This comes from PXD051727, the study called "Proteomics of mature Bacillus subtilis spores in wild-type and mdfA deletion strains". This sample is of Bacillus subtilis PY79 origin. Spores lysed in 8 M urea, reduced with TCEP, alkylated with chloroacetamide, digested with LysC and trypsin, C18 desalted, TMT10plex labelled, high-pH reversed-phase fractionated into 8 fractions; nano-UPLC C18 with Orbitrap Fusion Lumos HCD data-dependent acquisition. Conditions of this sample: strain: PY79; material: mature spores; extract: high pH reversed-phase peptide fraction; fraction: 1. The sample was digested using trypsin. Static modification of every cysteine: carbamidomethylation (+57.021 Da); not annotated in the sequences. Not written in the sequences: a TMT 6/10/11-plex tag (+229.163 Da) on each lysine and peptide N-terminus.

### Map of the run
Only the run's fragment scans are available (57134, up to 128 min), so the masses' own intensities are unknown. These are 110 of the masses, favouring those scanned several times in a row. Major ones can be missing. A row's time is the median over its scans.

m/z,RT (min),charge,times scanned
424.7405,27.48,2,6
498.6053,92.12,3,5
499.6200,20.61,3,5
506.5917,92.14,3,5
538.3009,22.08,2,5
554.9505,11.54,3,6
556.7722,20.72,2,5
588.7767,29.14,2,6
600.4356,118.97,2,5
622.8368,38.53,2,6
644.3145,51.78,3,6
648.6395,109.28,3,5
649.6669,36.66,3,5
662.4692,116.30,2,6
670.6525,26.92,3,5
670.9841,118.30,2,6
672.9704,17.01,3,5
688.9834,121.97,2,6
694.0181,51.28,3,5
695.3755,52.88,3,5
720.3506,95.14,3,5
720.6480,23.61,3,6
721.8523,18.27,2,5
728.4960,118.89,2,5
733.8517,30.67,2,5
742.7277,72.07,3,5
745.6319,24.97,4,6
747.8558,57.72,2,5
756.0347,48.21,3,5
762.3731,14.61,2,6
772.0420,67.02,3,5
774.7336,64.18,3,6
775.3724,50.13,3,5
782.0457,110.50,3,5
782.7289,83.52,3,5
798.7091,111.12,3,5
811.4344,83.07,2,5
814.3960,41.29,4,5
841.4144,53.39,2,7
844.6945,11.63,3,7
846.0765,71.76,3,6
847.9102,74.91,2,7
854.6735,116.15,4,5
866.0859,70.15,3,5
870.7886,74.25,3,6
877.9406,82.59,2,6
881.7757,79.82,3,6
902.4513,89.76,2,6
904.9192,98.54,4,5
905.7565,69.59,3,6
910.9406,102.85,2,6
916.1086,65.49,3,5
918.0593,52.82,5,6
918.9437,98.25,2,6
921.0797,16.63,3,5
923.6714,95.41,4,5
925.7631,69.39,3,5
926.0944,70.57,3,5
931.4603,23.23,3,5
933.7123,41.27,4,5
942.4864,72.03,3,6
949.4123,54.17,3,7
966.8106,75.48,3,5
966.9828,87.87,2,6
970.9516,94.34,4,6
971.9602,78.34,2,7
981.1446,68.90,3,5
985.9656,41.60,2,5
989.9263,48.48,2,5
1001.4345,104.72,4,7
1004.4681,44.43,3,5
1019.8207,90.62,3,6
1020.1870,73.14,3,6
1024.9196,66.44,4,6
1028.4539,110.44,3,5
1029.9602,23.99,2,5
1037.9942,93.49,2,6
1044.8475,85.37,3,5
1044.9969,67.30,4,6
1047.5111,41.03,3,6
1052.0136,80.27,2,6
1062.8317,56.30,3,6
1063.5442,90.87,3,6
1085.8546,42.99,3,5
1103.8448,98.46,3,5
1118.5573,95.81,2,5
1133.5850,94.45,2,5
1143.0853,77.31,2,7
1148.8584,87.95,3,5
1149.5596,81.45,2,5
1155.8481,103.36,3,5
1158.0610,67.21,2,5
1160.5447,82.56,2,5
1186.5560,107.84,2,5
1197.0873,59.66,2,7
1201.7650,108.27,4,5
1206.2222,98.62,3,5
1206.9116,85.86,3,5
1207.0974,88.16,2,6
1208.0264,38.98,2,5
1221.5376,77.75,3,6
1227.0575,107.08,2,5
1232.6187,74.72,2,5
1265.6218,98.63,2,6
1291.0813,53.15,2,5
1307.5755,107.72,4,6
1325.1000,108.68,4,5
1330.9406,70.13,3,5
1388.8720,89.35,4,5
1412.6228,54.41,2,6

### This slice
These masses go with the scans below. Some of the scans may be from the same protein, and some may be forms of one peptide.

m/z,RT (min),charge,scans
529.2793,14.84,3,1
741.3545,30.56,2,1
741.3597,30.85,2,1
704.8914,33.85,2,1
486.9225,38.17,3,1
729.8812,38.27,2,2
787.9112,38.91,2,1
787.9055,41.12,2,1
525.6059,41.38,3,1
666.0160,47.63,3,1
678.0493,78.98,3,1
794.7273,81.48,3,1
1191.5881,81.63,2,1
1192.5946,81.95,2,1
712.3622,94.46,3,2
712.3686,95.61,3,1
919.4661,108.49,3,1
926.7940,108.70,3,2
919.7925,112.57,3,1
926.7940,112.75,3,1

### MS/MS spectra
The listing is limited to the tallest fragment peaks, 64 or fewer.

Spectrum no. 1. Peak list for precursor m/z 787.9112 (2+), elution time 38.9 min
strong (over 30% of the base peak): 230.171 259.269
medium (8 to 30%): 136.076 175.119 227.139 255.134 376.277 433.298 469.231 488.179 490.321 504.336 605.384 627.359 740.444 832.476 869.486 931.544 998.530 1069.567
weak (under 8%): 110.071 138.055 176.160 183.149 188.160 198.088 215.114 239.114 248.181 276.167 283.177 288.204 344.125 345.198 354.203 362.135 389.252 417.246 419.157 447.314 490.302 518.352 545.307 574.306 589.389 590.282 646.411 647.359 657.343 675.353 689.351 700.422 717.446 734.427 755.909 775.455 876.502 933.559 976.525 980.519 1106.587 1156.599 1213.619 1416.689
Proposed peptides: {"ECAVVASPDEIR": "90%"}
Source protein: Uncharacterized acyl--CoA ligase YtcI (ytcI, C0SPB0)
Marked peaks: y1 at 175.119 | y2 at 288.204 | y3 at 417.246 | b3 at 590.282 | b4 at 689.351 | tag ion at 230.171

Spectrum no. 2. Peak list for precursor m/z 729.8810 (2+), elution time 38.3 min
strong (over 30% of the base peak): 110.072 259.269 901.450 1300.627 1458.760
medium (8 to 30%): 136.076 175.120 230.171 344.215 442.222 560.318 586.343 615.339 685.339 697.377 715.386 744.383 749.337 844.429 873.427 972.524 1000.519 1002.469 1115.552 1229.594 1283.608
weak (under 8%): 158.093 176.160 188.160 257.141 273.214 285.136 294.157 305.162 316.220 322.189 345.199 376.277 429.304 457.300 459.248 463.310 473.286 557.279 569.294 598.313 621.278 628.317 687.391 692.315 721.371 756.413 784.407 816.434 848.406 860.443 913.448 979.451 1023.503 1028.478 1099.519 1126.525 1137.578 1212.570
Proposed peptides: {"NIEEEGVHFR": "99%"}
Source protein: Queuine tRNA-ribosyltransferase (tgt, O32053)
Marked peaks: y1 at 175.120 | y2 at 322.189 | y3 at 459.248 | y5 at 615.339 | y6 at 744.383 | y7 at 873.427 | y8 at 1002.469 | y9 at 1115.552 | b1 at 344.215 | b2 at 457.300 | b3 at 586.343 | b4 at 715.386 | b5 at 844.429 | b6 at 901.450 | b7 at 1000.519 | b8 at 1137.578 | b8^2+ at 569.294 | y1-NH3 at 158.093 | y2-NH3 at 305.162 | y3-NH3 at 442.222 | y5-NH3 at 598.313 | b4-H2O at 697.377 | a1 at 316.220 | a2 at 429.304 | a4 at 687.391 | a5 at 816.434 | a7 at 972.524 | parent-NH3^2+ at 721.371 | parent at 1458.760 | int. HF-CO at 257.141 | int. HF at 285.136 | int. GVH at 294.157 | H immonium at 110.072 | tag ion at 230.171

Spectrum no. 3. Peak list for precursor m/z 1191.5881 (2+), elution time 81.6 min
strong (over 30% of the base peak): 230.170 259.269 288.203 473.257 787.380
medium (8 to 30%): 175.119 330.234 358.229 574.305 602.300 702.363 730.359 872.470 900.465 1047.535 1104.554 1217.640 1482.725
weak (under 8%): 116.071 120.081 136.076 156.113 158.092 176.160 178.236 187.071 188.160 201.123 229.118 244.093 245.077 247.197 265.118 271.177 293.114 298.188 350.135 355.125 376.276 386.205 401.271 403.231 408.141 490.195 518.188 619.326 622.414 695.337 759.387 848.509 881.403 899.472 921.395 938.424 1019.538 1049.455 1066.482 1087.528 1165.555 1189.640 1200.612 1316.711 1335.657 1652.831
Proposed peptides: {"QDEQGLFGIVQGGEYEDLR": "99%"}
Source protein: Queuine tRNA-ribosyltransferase (tgt, O32053)
Marked peaks: y1 at 175.119 | y2 at 288.203 | y3 at 403.231 | y5 at 695.337 | y7 at 881.403 | y8 at 938.424 | y9 at 1066.482 | y10 at 1165.555 | y12 at 1335.657 | y13 at 1482.725 | y15 at 1652.831 | b1 at 358.229 | b2 at 473.257 | b3 at 602.300 | b4 at 730.359 | b5 at 787.380 | b6 at 900.465 | b7 at 1047.535 | b8 at 1104.554 | b9 at 1217.640 | b10 at 1316.711 | y1-NH3 at 158.092 | y2-NH3 at 271.177 | y3-NH3 at 386.205 | y8-NH3 at 921.395 | y9-NH3 at 1049.455 | b8-NH3 at 1087.528 | b9-NH3 at 1200.612 | a1 at 330.234 | a3 at 574.305 | a4 at 702.363 | a5 at 759.387 | a6 at 872.470 | a7 at 1019.538 | a9 at 1189.640 | int. GE at 187.071 | int. DL-CO at 201.123 | int. DL at 229.118 | int. GGE at 244.093 | int. DE at 245.077 | int. EY-CO at 265.118 | int. EY at 293.114 | int. GEY at 350.135 | int. YED at 408.141 | F immonium at 120.081 | Y immonium at 136.076 | tag ion at 230.170

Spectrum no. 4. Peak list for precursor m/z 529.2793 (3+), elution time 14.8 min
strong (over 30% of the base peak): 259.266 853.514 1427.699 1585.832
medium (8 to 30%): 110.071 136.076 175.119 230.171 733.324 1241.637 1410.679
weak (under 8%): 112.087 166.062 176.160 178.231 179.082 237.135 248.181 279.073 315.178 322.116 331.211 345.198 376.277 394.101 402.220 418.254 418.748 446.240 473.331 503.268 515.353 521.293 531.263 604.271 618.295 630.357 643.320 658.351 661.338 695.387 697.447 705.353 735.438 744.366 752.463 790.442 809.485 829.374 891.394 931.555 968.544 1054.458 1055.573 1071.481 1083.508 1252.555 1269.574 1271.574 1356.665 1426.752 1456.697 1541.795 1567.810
Proposed peptides: {"DGESDTGYKR": "99%"}
Source protein: Uncharacterized oxidoreductase YurR (yurR, O32159)
Marked peaks: y1 at 175.119 | y4 at 752.463 | y5 at 853.514 | y6 at 968.544 | y7 at 1055.573 | y9 at 1241.637 | b1 at 345.198 | b2 at 402.220 | b3 at 531.263 | b4 at 618.295 | b5 at 733.324 | b7 at 891.394 | b8 at 1054.458 | y2-NH3 at 515.353 | y4-NH3 at 735.438 | y5-H2O^2+ at 418.254 | y5-NH3^2+ at 418.748 | a3 at 503.268 | parent at 1585.832 | R-NH3 immonium at 112.087 | Y immonium at 136.076 | tag ion at 230.171

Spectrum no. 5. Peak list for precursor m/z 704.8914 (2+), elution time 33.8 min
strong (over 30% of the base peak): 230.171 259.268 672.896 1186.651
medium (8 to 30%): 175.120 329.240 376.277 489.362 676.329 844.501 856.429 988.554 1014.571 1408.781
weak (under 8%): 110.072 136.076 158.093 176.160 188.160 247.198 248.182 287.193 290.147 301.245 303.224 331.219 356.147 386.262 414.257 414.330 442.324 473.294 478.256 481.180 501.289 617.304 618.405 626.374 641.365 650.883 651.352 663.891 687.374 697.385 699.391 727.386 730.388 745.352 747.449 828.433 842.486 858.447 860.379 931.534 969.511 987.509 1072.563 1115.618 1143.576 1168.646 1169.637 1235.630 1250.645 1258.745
Proposed peptides: {"TM[Oxidation]SPEELK": "90%"}
Source protein: Queuine tRNA-ribosyltransferase (tgt, O32053)
Marked peaks: y1 at 376.277 | y2 at 489.362 | y3 at 618.405 | y4 at 747.449 | y5 at 844.501 | y6 at 931.534 | b1 at 331.219 | b2 at 478.256 | y7-CH4SO at 1014.571 | b2-CH4SO at 414.257 | b3-CH4SO at 501.289 | b5-CH4SO at 727.386 | b6-CH4SO at 856.429 | b7-CH4SO at 969.511 | a1 at 303.224 | parent-CH4SO^2+ at 672.896 | parent at 1408.781 | tag ion at 230.171

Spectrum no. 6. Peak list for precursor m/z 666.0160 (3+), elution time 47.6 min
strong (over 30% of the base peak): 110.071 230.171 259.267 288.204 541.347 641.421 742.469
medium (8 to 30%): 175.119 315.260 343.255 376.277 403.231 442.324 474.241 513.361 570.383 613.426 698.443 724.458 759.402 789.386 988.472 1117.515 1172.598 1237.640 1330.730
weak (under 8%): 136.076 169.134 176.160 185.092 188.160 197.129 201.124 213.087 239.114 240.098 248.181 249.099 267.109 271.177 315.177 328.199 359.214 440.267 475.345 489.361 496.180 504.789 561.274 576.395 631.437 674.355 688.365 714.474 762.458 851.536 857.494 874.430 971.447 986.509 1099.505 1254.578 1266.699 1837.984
Proposed peptides: {"IVAGATHENDAGLDDLR": "99%"}
Source protein: Uncharacterized oxidoreductase YurR (yurR, O32159)
Marked peaks: y1 at 175.119 | y2 at 288.204 | y3 at 403.231 | y6 at 688.365 | y7 at 759.402 | y8 at 874.430 | y9 at 988.472 | y10 at 1117.515 | y11 at 1254.578 | b1 at 343.255 | b2 at 442.324 | b3 at 513.361 | b4 at 570.383 | b5 at 641.421 | b6 at 742.469 | b7^2+ at 440.267 | b8^2+ at 504.789 | b10 at 1237.640 | y2-NH3 at 271.177 | y9-NH3 at 971.447 | y10-H2O at 1099.505 | b6-H2O at 724.458 | b12-H2O^2+ at 674.355 | a1 at 315.260 | a5 at 613.426 | a6 at 714.474 | int. TH at 239.114 | int. HE-H2O at 249.099 | int. HE at 267.109 | int. HEND at 496.180 | H immonium at 110.071 | tag ion at 230.171

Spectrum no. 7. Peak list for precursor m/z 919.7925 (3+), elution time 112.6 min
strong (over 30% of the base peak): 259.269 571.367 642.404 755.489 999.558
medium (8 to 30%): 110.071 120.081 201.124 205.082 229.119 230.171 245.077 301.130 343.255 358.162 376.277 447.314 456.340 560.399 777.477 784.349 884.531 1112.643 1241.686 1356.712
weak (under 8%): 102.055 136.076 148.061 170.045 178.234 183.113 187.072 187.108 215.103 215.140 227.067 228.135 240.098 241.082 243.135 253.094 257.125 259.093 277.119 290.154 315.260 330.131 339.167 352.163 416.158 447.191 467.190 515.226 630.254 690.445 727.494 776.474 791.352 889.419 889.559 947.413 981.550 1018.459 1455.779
Proposed peptides: {"LIDALEDLEDVQQVYHN[Deamidated]VDLGE": "90%"}
Source protein: Probable transcriptional regulatory protein YeeI (yeeI, O31509)
Marked peaks: y1 at 148.061 | y2 at 205.082 | y7 at 784.349 | y8 at 947.413 | b1 at 343.255 | b2 at 456.340 | b3 at 571.367 | b4 at 642.404 | b5 at 755.489 | b6 at 884.531 | b7 at 999.558 | b8 at 1112.643 | b9 at 1241.686 | b10 at 1356.712 | b11 at 1455.779 | y2-H2O at 187.072 | y9-NH3^2+ at 515.226 | b7-H2O at 981.550 | a1 at 315.260 | a5 at 727.494 | int. DV-CO at 187.108 | int. ID-CO at 201.124 | int. DV at 215.103 | int. LE-CO at 215.140 | int. ED-H2O at 227.067 | int. VQ at 228.135 | int. ID at 229.119 | int. LE at 243.135 | int. ED at 245.077 | int. HN[Deamidated] at 253.094 | int. QQ at 257.125 | int. YH at 301.130 | int. N[Deamidated]VD at 330.131 | int. HN[Deamidated]V at 352.163 | int. LED at 358.162 | int. YHN[Deamidated] at 416.158 | int. HN[Deamidated]VD at 467.190 | E immonium at 102.055 | H immonium at 110.071 | Y immonium at 136.076 | tag ion at 230.171

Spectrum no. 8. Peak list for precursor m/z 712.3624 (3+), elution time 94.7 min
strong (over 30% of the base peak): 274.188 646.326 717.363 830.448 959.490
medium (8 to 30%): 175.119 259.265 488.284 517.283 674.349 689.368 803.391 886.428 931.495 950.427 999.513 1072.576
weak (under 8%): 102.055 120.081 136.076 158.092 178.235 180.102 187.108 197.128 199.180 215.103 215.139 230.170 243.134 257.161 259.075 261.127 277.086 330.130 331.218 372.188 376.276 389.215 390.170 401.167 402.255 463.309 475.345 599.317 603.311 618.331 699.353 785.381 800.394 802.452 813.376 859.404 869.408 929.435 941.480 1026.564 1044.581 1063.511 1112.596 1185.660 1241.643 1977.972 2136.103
Proposed peptides: {"TADEALEILM[Oxidation]EADVDVR": "99%"}
Source protein: Probable transcriptional regulatory protein YeeI (yeeI, O31509)
Marked peaks: y1 at 175.119 | y2 at 274.188 | y3 at 389.215 | y4 at 488.284 | y5 at 603.311 | y6 at 674.349 | y7 at 803.391 | y8 at 950.427 | y9 at 1063.511 | b1 at 331.218 | b2 at 402.255 | b3 at 517.283 | b4 at 646.326 | b5 at 717.363 | b6 at 830.448 | b7 at 959.490 | b8 at 1072.576 | b9 at 1185.660 | y1-NH3 at 158.092 | y2-NH3 at 257.161 | y3-NH3 at 372.188 | y7-H2O at 785.381 | y8-CH4SO at 886.428 | y9-CH4SO at 999.513 | y10-CH4SO at 1112.596 | y11-CH4SO at 1241.643 | b5-H2O at 699.353 | b7-H2O at 941.480 | a4 at 618.331 | a5 at 689.368 | a6 at 802.452 | a7 at 931.495 | a8 at 1044.581 | int. DV-CO at 187.108 | int. DV at 215.103 | int. LE-CO at 215.139 | int. LE at 243.134 | int. M[Oxidation]E-H2O at 259.075 | int. LM[Oxidation] at 261.127 | int. M[Oxidation]E at 277.086 | int. DVD at 330.130 | int. LM[Oxidation]E at 390.170 | int. ADVD at 401.167 | E immonium at 102.055 | tag ion at 230.170

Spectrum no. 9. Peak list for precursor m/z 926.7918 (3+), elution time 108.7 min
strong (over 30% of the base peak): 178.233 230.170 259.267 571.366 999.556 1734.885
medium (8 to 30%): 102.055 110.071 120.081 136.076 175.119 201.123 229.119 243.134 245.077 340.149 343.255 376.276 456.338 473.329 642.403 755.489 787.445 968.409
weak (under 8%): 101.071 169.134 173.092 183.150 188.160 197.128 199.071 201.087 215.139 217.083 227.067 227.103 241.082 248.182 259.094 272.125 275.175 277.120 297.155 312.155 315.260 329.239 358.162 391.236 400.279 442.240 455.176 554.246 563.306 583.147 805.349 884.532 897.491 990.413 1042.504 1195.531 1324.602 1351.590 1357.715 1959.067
Compared with scan 7, this peptide measures about 21.00 Da heavier. Recurring here: that scan's b1, b2, b3, b4, b5, b6 and b7. Shifted by that mass: scan 7's y7 to 805.349, y8 to 968.409.
Proposed peptides: {"LIDALEDLEDVQQVYHNVDLGE plus a sodium ion in place of a proton (+21.982 Da), site not determined": "90%"}
Source protein: Probable transcriptional regulatory protein YeeI (yeeI, O31509)
Marked peaks: y2 at 227.067 | y3 at 340.149 | y4 at 455.176 | y5 at 554.246 | y7 at 805.349 | y8 at 968.409 | y10 at 1195.531 | b1 at 343.255 | b2 at 456.338 | b3 at 571.366 | b4 at 642.403 | b5 at 755.489 | b6 at 884.532 | b7 at 999.556 | a1 at 315.260 | int. LED at 358.162 | Q immonium at 101.071 | E immonium at 102.055 | H immonium at 110.071 | Y immonium at 136.076 | tag ion at 230.170

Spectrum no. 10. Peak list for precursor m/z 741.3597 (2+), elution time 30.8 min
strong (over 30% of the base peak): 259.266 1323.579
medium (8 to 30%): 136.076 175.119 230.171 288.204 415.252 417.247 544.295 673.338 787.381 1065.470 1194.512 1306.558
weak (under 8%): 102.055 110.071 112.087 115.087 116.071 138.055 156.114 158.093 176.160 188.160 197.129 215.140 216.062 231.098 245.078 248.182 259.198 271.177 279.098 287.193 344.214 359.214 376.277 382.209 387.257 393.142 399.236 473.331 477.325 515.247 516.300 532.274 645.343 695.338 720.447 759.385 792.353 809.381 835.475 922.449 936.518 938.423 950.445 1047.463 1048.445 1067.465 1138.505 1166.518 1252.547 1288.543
Proposed peptides: {"GGAEENYDELR": "99%"}
Source protein: Probable transcriptional regulatory protein YeeI (yeeI, O31509)
Marked peaks: y1 at 175.119 | y2 at 288.204 | y3 at 417.247 | y4 at 532.274 | y5 at 695.338 | y6 at 809.381 | y7 at 938.423 | y8 at 1067.465 | y9 at 1138.505 | b1 at 287.193 | b2 at 344.214 | b3 at 415.252 | b4 at 544.295 | b5 at 673.338 | b6 at 787.381 | b7 at 950.445 | b8 at 1065.470 | b9 at 1194.512 | y1-NH3 at 158.093 | y2-NH3 at 271.177 | y3-H2O at 399.236 | y4-NH3 at 515.247 | y6-NH3 at 792.353 | b8-H2O at 1047.463 | b8-NH3 at 1048.445 | a1 at 259.198 | a3 at 387.257 | a4 at 516.300 | a5 at 645.343 | a6 at 759.385 | a7 at 922.449 | a9 at 1166.518 | int. DE at 245.078 | int. YD at 279.098 | int. NYD at 393.142 | E immonium at 102.055 | R-NH3 immonium at 112.087 | Y immonium at 136.076 | tag ion at 230.171

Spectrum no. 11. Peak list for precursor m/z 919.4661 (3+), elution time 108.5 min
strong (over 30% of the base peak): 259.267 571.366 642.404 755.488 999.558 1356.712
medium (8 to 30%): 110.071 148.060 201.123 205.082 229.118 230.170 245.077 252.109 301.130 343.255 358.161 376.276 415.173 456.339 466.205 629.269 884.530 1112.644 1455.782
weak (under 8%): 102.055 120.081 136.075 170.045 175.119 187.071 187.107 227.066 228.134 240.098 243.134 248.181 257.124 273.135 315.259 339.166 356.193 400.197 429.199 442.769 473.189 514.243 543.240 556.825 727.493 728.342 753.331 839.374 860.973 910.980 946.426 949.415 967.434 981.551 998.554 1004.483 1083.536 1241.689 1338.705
Relative to scan 7, the neutral mass is about 0.98 Da lighter. The peaks in common include that scan's b6, b7, b8, b9, b10, b11, y1 and y2. Moved by the same mass: scan 7's y8 to 946.426.
Proposed peptides: {"LIDALEDLEDVQQVYHNVDLGE": "99%"}
Source protein: Probable transcriptional regulatory protein YeeI (yeeI, O31509)
Marked peaks: y1 at 148.060 | y2 at 205.082 | y8 at 946.426 | b1 at 343.255 | b2 at 456.339 | b3 at 571.366 | b4 at 642.404 | b5 at 755.488 | b6 at 884.530 | b7 at 999.558 | b8 at 1112.644 | b9 at 1241.689 | b10 at 1356.712 | b11 at 1455.782 | y2-H2O at 187.071 | b7-H2O at 981.551 | b10-H2O at 1338.705 | a1 at 315.259 | a5 at 727.493 | int. ID-CO at 201.123 | int. ED-H2O at 227.066 | int. VQ at 228.134 | int. ID at 229.118 | int. LE at 243.134 | int. ED at 245.077 | int. HN at 252.109 | int. QQ at 257.124 | int. YH-CO at 273.135 | int. YH at 301.130 | int. VQQ at 356.193 | int. LED at 358.161 | int. VYH at 400.197 | int. YHN at 415.173 | int. DALE at 429.199 | int. HNVD at 466.205 | int. DLED at 473.189 | int. VYHN at 514.243 | E immonium at 102.055 | H immonium at 110.071 | Y immonium at 136.075 | tag ion at 230.170

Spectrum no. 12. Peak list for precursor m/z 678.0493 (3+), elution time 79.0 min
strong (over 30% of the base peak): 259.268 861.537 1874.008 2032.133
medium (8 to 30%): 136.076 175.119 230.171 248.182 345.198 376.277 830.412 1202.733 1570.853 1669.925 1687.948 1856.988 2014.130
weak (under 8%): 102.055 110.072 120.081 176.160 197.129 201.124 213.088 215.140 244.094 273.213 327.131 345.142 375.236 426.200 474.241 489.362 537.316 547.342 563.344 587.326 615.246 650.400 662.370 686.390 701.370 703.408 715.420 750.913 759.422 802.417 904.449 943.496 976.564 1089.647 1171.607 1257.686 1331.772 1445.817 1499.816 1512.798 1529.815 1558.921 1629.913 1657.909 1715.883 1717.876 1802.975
Proposed peptides: {"N[Deamidated]EINEILDKELSR": "99%"}
Source protein: Uncharacterized HTH-type transcriptional regulator YpoP (ypoP, P54182)
Marked peaks: y1 at 175.119 | y3 at 375.236 | y5 at 861.537 | y6 at 976.564 | y7 at 1089.647 | y8 at 1202.733 | y9 at 1331.772 | y10 at 1445.817 | y12 at 1687.948 | b1 at 345.198 | b2 at 474.241 | b3 at 587.326 | b4 at 701.370 | b5 at 830.412 | b6 at 943.496 | b8 at 1171.607 | b10 at 1657.909 | y12-H2O at 1669.925 | a5 at 802.417 | a10 at 1629.913 | parent at 2032.133 | int. LDKE at 715.420 | E immonium at 102.055 | tag ion at 230.171

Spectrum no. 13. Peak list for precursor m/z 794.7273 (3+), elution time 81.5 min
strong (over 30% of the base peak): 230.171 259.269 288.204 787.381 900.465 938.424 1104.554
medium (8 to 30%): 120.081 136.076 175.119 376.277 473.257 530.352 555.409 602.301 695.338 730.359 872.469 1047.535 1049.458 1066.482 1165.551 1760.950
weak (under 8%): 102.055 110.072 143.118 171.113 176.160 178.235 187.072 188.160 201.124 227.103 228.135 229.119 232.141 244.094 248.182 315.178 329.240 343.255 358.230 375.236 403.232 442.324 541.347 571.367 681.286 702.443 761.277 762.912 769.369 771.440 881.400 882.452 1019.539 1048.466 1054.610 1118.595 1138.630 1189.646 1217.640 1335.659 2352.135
The same neutral mass as scan 3, at another charge and at about the same time. Recurring here: scan 3's y2, y3, y5, y7, y8, y9, y10 and y12.
Proposed peptides: {"QDEQGLFGIVQGGEYEDLR": "99%"}
Source protein: Queuine tRNA-ribosyltransferase (tgt, O32053)
Marked peaks: y1 at 175.119 | y2 at 288.204 | y3 at 403.232 | y5 at 695.338 | y7 at 881.400 | y8 at 938.424 | y9 at 1066.482 | y10 at 1165.551 | y12 at 1335.659 | b1 at 358.230 | b2 at 473.257 | b3 at 602.301 | b4 at 730.359 | b5 at 787.381 | b6 at 900.465 | b7 at 1047.535 | b8 at 1104.554 | b9 at 1217.640 | y9-H2O at 1048.466 | y9-NH3 at 1049.458 | b5-H2O at 769.369 | b6-H2O at 882.452 | a6 at 872.469 | a7 at 1019.539 | a9 at 1189.646 | int. GL-CO at 143.118 | int. GL at 171.113 | int. GE at 187.072 | int. DL-CO at 201.124 | int. VQ at 228.135 | int. DL at 229.119 | int. GGE at 244.094 | E immonium at 102.055 | F immonium at 120.081 | Y immonium at 136.076 | tag ion at 230.171

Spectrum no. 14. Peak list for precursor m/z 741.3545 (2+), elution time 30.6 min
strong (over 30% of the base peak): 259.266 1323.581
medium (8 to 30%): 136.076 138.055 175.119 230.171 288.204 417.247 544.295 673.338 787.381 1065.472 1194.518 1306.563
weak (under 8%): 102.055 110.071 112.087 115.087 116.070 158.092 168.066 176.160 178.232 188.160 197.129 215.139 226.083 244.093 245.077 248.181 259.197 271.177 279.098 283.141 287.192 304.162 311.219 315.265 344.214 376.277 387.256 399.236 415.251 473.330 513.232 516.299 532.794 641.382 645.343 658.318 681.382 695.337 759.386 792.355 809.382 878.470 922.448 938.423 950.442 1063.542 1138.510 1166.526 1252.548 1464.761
The same precursor as scan 10 and at about the same time. Recurring here: scan 10's b9, y1, y2, y3, y5, y6, y7 and y9.
Proposed peptides: {"GGAEENYDELR": "99%"}
Source protein: Probable transcriptional regulatory protein YeeI (yeeI, O31509)
Marked peaks: y1 at 175.119 | y2 at 288.204 | y3 at 417.247 | y5 at 695.337 | y6 at 809.382 | y7 at 938.423 | y9 at 1138.510 | b1 at 287.192 | b2 at 344.214 | b3 at 415.251 | b4 at 544.295 | b5 at 673.338 | b6 at 787.381 | b7 at 950.442 | b8 at 1065.472 | b9 at 1194.518 | y1-NH3 at 158.092 | y2-NH3 at 271.177 | y3-H2O at 399.236 | y6-NH3 at 792.355 | a1 at 259.197 | a3 at 387.256 | a4 at 516.299 | a5 at 645.343 | a6 at 759.386 | a7 at 922.448 | a9 at 1166.526 | E immonium at 102.055 | R-NH3 immonium at 112.087 | Y immonium at 136.076 | tag ion at 230.171

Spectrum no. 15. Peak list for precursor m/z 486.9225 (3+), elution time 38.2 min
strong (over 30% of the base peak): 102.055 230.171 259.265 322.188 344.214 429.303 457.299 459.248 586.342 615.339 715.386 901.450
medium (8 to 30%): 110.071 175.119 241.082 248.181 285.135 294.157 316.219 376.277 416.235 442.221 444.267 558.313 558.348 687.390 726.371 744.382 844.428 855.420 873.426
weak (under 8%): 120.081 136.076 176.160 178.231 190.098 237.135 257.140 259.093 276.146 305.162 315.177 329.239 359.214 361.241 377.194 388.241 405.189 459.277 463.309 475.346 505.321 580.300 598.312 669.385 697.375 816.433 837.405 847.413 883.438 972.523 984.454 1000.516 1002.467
Same neutral mass as scan 2, in a different charge state and at about the same time. The peaks in common include scan 2's b7, y1, y2, y3, y5, y6, y7 and y8.
Proposed peptides: {"NIEEEGVHFR": "99%"}
Source protein: Queuine tRNA-ribosyltransferase (tgt, O32053)
Marked peaks: y1 at 175.119 | y2 at 322.188 | y3 at 459.248 | y4 at 558.313 | y5 at 615.339 | y6 at 744.382 | y7 at 873.426 | y8 at 1002.467 | b1 at 344.214 | b2 at 457.299 | b3 at 586.342 | b4 at 715.386 | b5 at 844.428 | b6 at 901.450 | b7 at 1000.516 | y2-NH3 at 305.162 | y3-NH3 at 442.221 | y5-NH3 at 598.312 | y6-H2O at 726.371 | y7-H2O at 855.420 | y8-H2O at 984.454 | b4-H2O at 697.375 | b6-H2O at 883.438 | a1 at 316.219 | a2 at 429.303 | a3 at 558.348 | a4 at 687.390 | a5 at 816.433 | a7 at 972.523 | int. VH at 237.135 | int. EE-H2O at 241.082 | int. HF-CO at 257.140 | int. EE at 259.093 | int. HF at 285.135 | int. GVH at 294.157 | E immonium at 102.055 | H immonium at 110.071 | F immonium at 120.081 | tag ion at 230.171

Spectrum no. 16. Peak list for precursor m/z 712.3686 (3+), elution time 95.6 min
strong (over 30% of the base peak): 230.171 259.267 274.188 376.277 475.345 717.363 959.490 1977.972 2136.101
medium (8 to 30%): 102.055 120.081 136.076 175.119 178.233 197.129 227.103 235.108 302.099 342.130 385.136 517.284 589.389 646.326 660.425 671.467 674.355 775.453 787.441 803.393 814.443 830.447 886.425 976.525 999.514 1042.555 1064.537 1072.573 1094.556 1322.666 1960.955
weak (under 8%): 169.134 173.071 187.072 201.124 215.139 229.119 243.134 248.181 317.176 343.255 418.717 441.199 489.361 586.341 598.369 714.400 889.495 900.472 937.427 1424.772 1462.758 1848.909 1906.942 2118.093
Same precursor as scan 8. Recurring here: that scan's b5, b6, b7, b8, y1, y2, y6 and y7.
Proposed peptides: {"TADEALEILM[Oxidation]EADVDVR": "90%"}
Source protein: Probable transcriptional regulatory protein YeeI (yeeI, O31509)
Marked peaks: y1 at 175.119 | y2 at 274.188 | y6 at 674.355 | y7 at 803.393 | b3 at 517.284 | b4 at 646.326 | b5 at 717.363 | b6 at 830.447 | b7 at 959.490 | b8 at 1072.573 | b16 at 1960.955 | y8-CH4SO at 886.425 | y9-CH4SO at 999.514 | E immonium at 102.055 | tag ion at 230.171

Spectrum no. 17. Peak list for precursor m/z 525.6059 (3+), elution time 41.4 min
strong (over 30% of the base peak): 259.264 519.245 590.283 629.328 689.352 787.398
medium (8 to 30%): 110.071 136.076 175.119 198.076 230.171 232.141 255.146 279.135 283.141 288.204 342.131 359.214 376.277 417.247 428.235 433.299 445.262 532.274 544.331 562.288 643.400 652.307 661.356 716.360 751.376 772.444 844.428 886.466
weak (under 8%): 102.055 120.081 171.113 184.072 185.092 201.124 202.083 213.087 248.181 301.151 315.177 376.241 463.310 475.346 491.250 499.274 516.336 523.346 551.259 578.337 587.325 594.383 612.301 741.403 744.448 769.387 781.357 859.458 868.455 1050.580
Same neutral mass as scan 1, in a different charge state, but 2 min later. Shared peaks include scan 1's b3, b4, y1, y2 and y3.
Proposed peptides: {"ECAVVASPDEIR": "99%"}
Source protein: Uncharacterized acyl--CoA ligase YtcI (ytcI, C0SPB0)
Marked peaks: y1 at 175.119 | y2 at 288.204 | y3 at 417.247 | y4 at 532.274 | y5 at 629.328 | y6 at 716.360 | y7 at 787.398 | y8 at 886.466 | b1 at 359.214 | b2 at 519.245 | b3 at 590.283 | b4 at 689.352 | b6 at 859.458 | y5-NH3 at 612.301 | y7-H2O at 769.387 | y8-H2O at 868.455 | a2 at 491.250 | a3 at 562.288 | a4 at 661.356 | int. AV at 171.113 | int. SP at 185.092 | int. PD at 213.087 | int. PDE at 342.131 | E immonium at 102.055 | tag ion at 230.171

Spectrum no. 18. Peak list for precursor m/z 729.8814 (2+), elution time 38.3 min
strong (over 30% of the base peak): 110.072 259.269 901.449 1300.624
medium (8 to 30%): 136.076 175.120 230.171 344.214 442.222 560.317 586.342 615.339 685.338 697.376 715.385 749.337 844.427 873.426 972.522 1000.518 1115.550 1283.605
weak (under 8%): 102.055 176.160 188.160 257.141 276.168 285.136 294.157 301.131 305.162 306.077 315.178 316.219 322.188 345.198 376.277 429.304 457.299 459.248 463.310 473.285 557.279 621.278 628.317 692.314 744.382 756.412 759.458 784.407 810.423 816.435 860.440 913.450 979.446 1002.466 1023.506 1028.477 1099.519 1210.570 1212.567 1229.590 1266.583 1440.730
Same precursor as scan 2 and at about the same time. Recurring here: that scan's y1, y2, y3, y5, y6, y7, y8 and y9.
Proposed peptides: {"NIEEEGVHFR": "99%"}
Source protein: Queuine tRNA-ribosyltransferase (tgt, O32053)
Marked peaks: y1 at 175.120 | y2 at 322.188 | y3 at 459.248 | y5 at 615.339 | y6 at 744.382 | y7 at 873.426 | y8 at 1002.466 | y9 at 1115.550 | b1 at 344.214 | b2 at 457.299 | b3 at 586.342 | b4 at 715.385 | b5 at 844.427 | b6 at 901.449 | b7 at 1000.518 | y2-NH3 at 305.162 | y3-NH3 at 442.222 | b4-H2O at 697.376 | a1 at 316.219 | a2 at 429.304 | a5 at 816.435 | a7 at 972.522 | int. GVH at 294.157 | E immonium at 102.055 | H immonium at 110.072 | tag ion at 230.171

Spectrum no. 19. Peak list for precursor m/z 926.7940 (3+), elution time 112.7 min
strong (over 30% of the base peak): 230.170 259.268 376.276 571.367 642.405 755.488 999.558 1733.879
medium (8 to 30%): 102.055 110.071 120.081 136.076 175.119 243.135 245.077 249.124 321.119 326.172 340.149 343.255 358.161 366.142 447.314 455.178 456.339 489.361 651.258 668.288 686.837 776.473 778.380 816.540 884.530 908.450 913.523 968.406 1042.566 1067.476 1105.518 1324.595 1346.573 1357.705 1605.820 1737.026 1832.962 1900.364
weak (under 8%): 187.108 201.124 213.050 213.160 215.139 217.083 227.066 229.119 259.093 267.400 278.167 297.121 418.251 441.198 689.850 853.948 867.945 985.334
Proposed peptides: no confident match

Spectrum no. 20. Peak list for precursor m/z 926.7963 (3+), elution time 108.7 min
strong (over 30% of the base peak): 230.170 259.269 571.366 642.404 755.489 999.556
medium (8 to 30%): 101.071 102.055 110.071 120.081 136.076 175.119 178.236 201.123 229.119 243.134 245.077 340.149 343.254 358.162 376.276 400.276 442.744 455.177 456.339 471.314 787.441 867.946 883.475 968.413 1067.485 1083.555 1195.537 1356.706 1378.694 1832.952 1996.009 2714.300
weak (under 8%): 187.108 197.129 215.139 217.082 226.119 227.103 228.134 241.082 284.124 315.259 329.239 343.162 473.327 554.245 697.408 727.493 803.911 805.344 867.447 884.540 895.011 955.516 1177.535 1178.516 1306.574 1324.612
Same precursor as scan 9 and at about the same time. The peaks in common include scan 9's b6, b7, y3, y4, y5, y7, y8 and y10.
Proposed peptides: {"LIDALEDLEDVQQVYHNVDLGE with a sodium ion in place of a proton (+21.982 Da); the site is not settled": "90%"}
Source protein: Probable transcriptional regulatory protein YeeI (yeeI, O31509)
Marked peaks: y3 at 340.149 | y4 at 455.177 | y5 at 554.245 | y7 at 805.344 | y8 at 968.413 | y9 at 1067.485 | y10 at 1195.537 | b1 at 343.254 | b2 at 456.339 | b3 at 571.366 | b4 at 642.404 | b5 at 755.489 | b6 at 884.540 | b7 at 999.556 | b10 at 1356.706 | y10-H2O at 1177.535 | y10-NH3 at 1178.516 | y11-NH3 at 1306.574 | a1 at 315.259 | a5 at 727.493 | int. ID-CO at 201.123 | int. LE-CO at 215.139 | int. ED-CO at 217.082 | int. VQ at 228.134 | int. ID at 229.119 | int. LE at 243.134 | int. ED at 245.077 | int. DVQ at 343.162 | int. LED at 358.162 | Q immonium at 101.071 | E immonium at 102.055 | H immonium at 110.071 | Y immonium at 136.076 | tag ion at 230.170

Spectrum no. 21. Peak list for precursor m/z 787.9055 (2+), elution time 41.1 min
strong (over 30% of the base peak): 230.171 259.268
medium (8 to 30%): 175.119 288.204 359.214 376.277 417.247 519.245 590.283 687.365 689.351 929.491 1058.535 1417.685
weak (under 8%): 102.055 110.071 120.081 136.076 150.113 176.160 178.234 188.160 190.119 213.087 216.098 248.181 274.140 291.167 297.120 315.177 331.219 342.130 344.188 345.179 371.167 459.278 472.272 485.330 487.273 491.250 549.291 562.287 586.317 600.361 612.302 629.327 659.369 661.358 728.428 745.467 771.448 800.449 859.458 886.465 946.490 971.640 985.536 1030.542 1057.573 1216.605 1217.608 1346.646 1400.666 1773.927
Same neutral mass as scan 17, at another charge and at about the same time. Shared peaks include that scan's b3, b4, b6, y1, y2, y3, y5 and y8.
Proposed peptides: {"ECAVVASPDEIR": "99%"}
Source protein: Uncharacterized acyl--CoA ligase YtcI (ytcI, C0SPB0)
Marked peaks: y1 at 175.119 | y2 at 288.204 | y3 at 417.247 | y5 at 629.327 | y8 at 886.465 | y9 at 985.536 | y11 at 1216.605 | b1 at 359.214 | b2 at 519.245 | b3 at 590.283 | b4 at 689.351 | b6 at 859.458 | b7 at 946.490 | y5-NH3 at 612.302 | a1 at 331.219 | a2 at 491.250 | a3 at 562.287 | a4 at 661.358 | int. PDE at 342.130 | E immonium at 102.055 | tag ion at 230.171 | y11 13C at 1217.608

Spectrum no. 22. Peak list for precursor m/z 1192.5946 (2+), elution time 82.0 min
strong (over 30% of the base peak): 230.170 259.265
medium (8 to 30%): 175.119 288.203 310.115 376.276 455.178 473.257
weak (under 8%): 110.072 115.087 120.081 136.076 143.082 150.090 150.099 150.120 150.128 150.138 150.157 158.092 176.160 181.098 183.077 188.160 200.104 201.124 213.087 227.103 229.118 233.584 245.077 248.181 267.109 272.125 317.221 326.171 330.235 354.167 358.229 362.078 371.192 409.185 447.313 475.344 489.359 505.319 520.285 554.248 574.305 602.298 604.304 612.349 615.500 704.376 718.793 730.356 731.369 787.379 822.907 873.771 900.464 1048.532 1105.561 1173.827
Proposed peptides: {"QDEQGLFGIVQGGEYEDLR picked at isotope +2": "90%"}
Source protein: Queuine tRNA-ribosyltransferase (tgt, O32053)
Marked peaks: y1 at 175.119 | y2 at 288.203 | b1 at 358.229 | b2 at 473.257 | b3 at 602.298 | b4 at 730.356 | b5 at 787.379 | b6 at 900.464 | y1-NH3 at 158.092 | a1 at 330.235 | a3 at 574.305 | F immonium at 120.081 | Y immonium at 136.076 | tag ion at 230.170

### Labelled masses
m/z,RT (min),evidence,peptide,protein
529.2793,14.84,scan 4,DGESDTGYKR,yurR
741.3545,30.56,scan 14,GGAEENYDELR,yeeI
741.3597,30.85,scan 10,GGAEENYDELR,yeeI
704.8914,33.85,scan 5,TM[Oxidation]SPEELK,tgt
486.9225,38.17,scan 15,NIEEEGVHFR,tgt
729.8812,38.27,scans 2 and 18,NIEEEGVHFR,tgt
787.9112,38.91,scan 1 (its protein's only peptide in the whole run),ECAVVASPDEIR,ytcI (rests on one peptide)
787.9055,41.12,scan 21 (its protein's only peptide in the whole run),ECAVVASPDEIR,ytcI (rests on one peptide)
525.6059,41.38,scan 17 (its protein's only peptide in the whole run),ECAVVASPDEIR,ytcI (rests on one peptide)
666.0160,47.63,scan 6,IVAGATHENDAGLDDLR,yurR
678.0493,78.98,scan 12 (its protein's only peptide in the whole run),N[Deamidated]EINEILDKELSR,ypoP (rests on one peptide)
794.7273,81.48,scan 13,QDEQGLFGIVQGGEYEDLR,tgt
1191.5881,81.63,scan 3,QDEQGLFGIVQGGEYEDLR,tgt
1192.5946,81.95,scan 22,QDEQGLFGIVQGGEYEDLR picked at isotope +2,tgt
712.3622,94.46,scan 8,TADEALEILM[Oxidation]EADVDVR,yeeI
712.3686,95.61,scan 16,TADEALEILM[Oxidation]EADVDVR,yeeI
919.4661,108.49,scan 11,LIDALEDLEDVQQVYHNVDLGE,yeeI
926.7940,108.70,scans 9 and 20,LIDALEDLEDVQQVYHNVDLGE + a sodium ion in place of a proton (+21.982 Da) (site open),yeeI
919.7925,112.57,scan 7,LIDALEDLEDVQQVYHN[Deamidated]VDLGE,yeeI
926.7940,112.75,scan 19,unlabelled,-

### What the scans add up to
- Scans 2, 3, 5, 13, 15, 18 and 22: 3 peptides of Queuine tRNA-ribosyltransferase (tgt, O32053). These scans cover residues 47-54, 110-119 and 183-201 of its 381 residues.
- Scans 4 and 6: 2 peptides of Uncharacterized oxidoreductase YurR (yurR, O32159). These scans cover residues 79-88 and 260-276 of its 372 residues.
- Scans 7, 8, 9, 10, 11, 14, 16 and 20: 3 peptides of Probable transcriptional regulatory protein YeeI (yeeI, O31509). These scans cover residues 73-83, 143-159 and 218-239 of its 239 residues.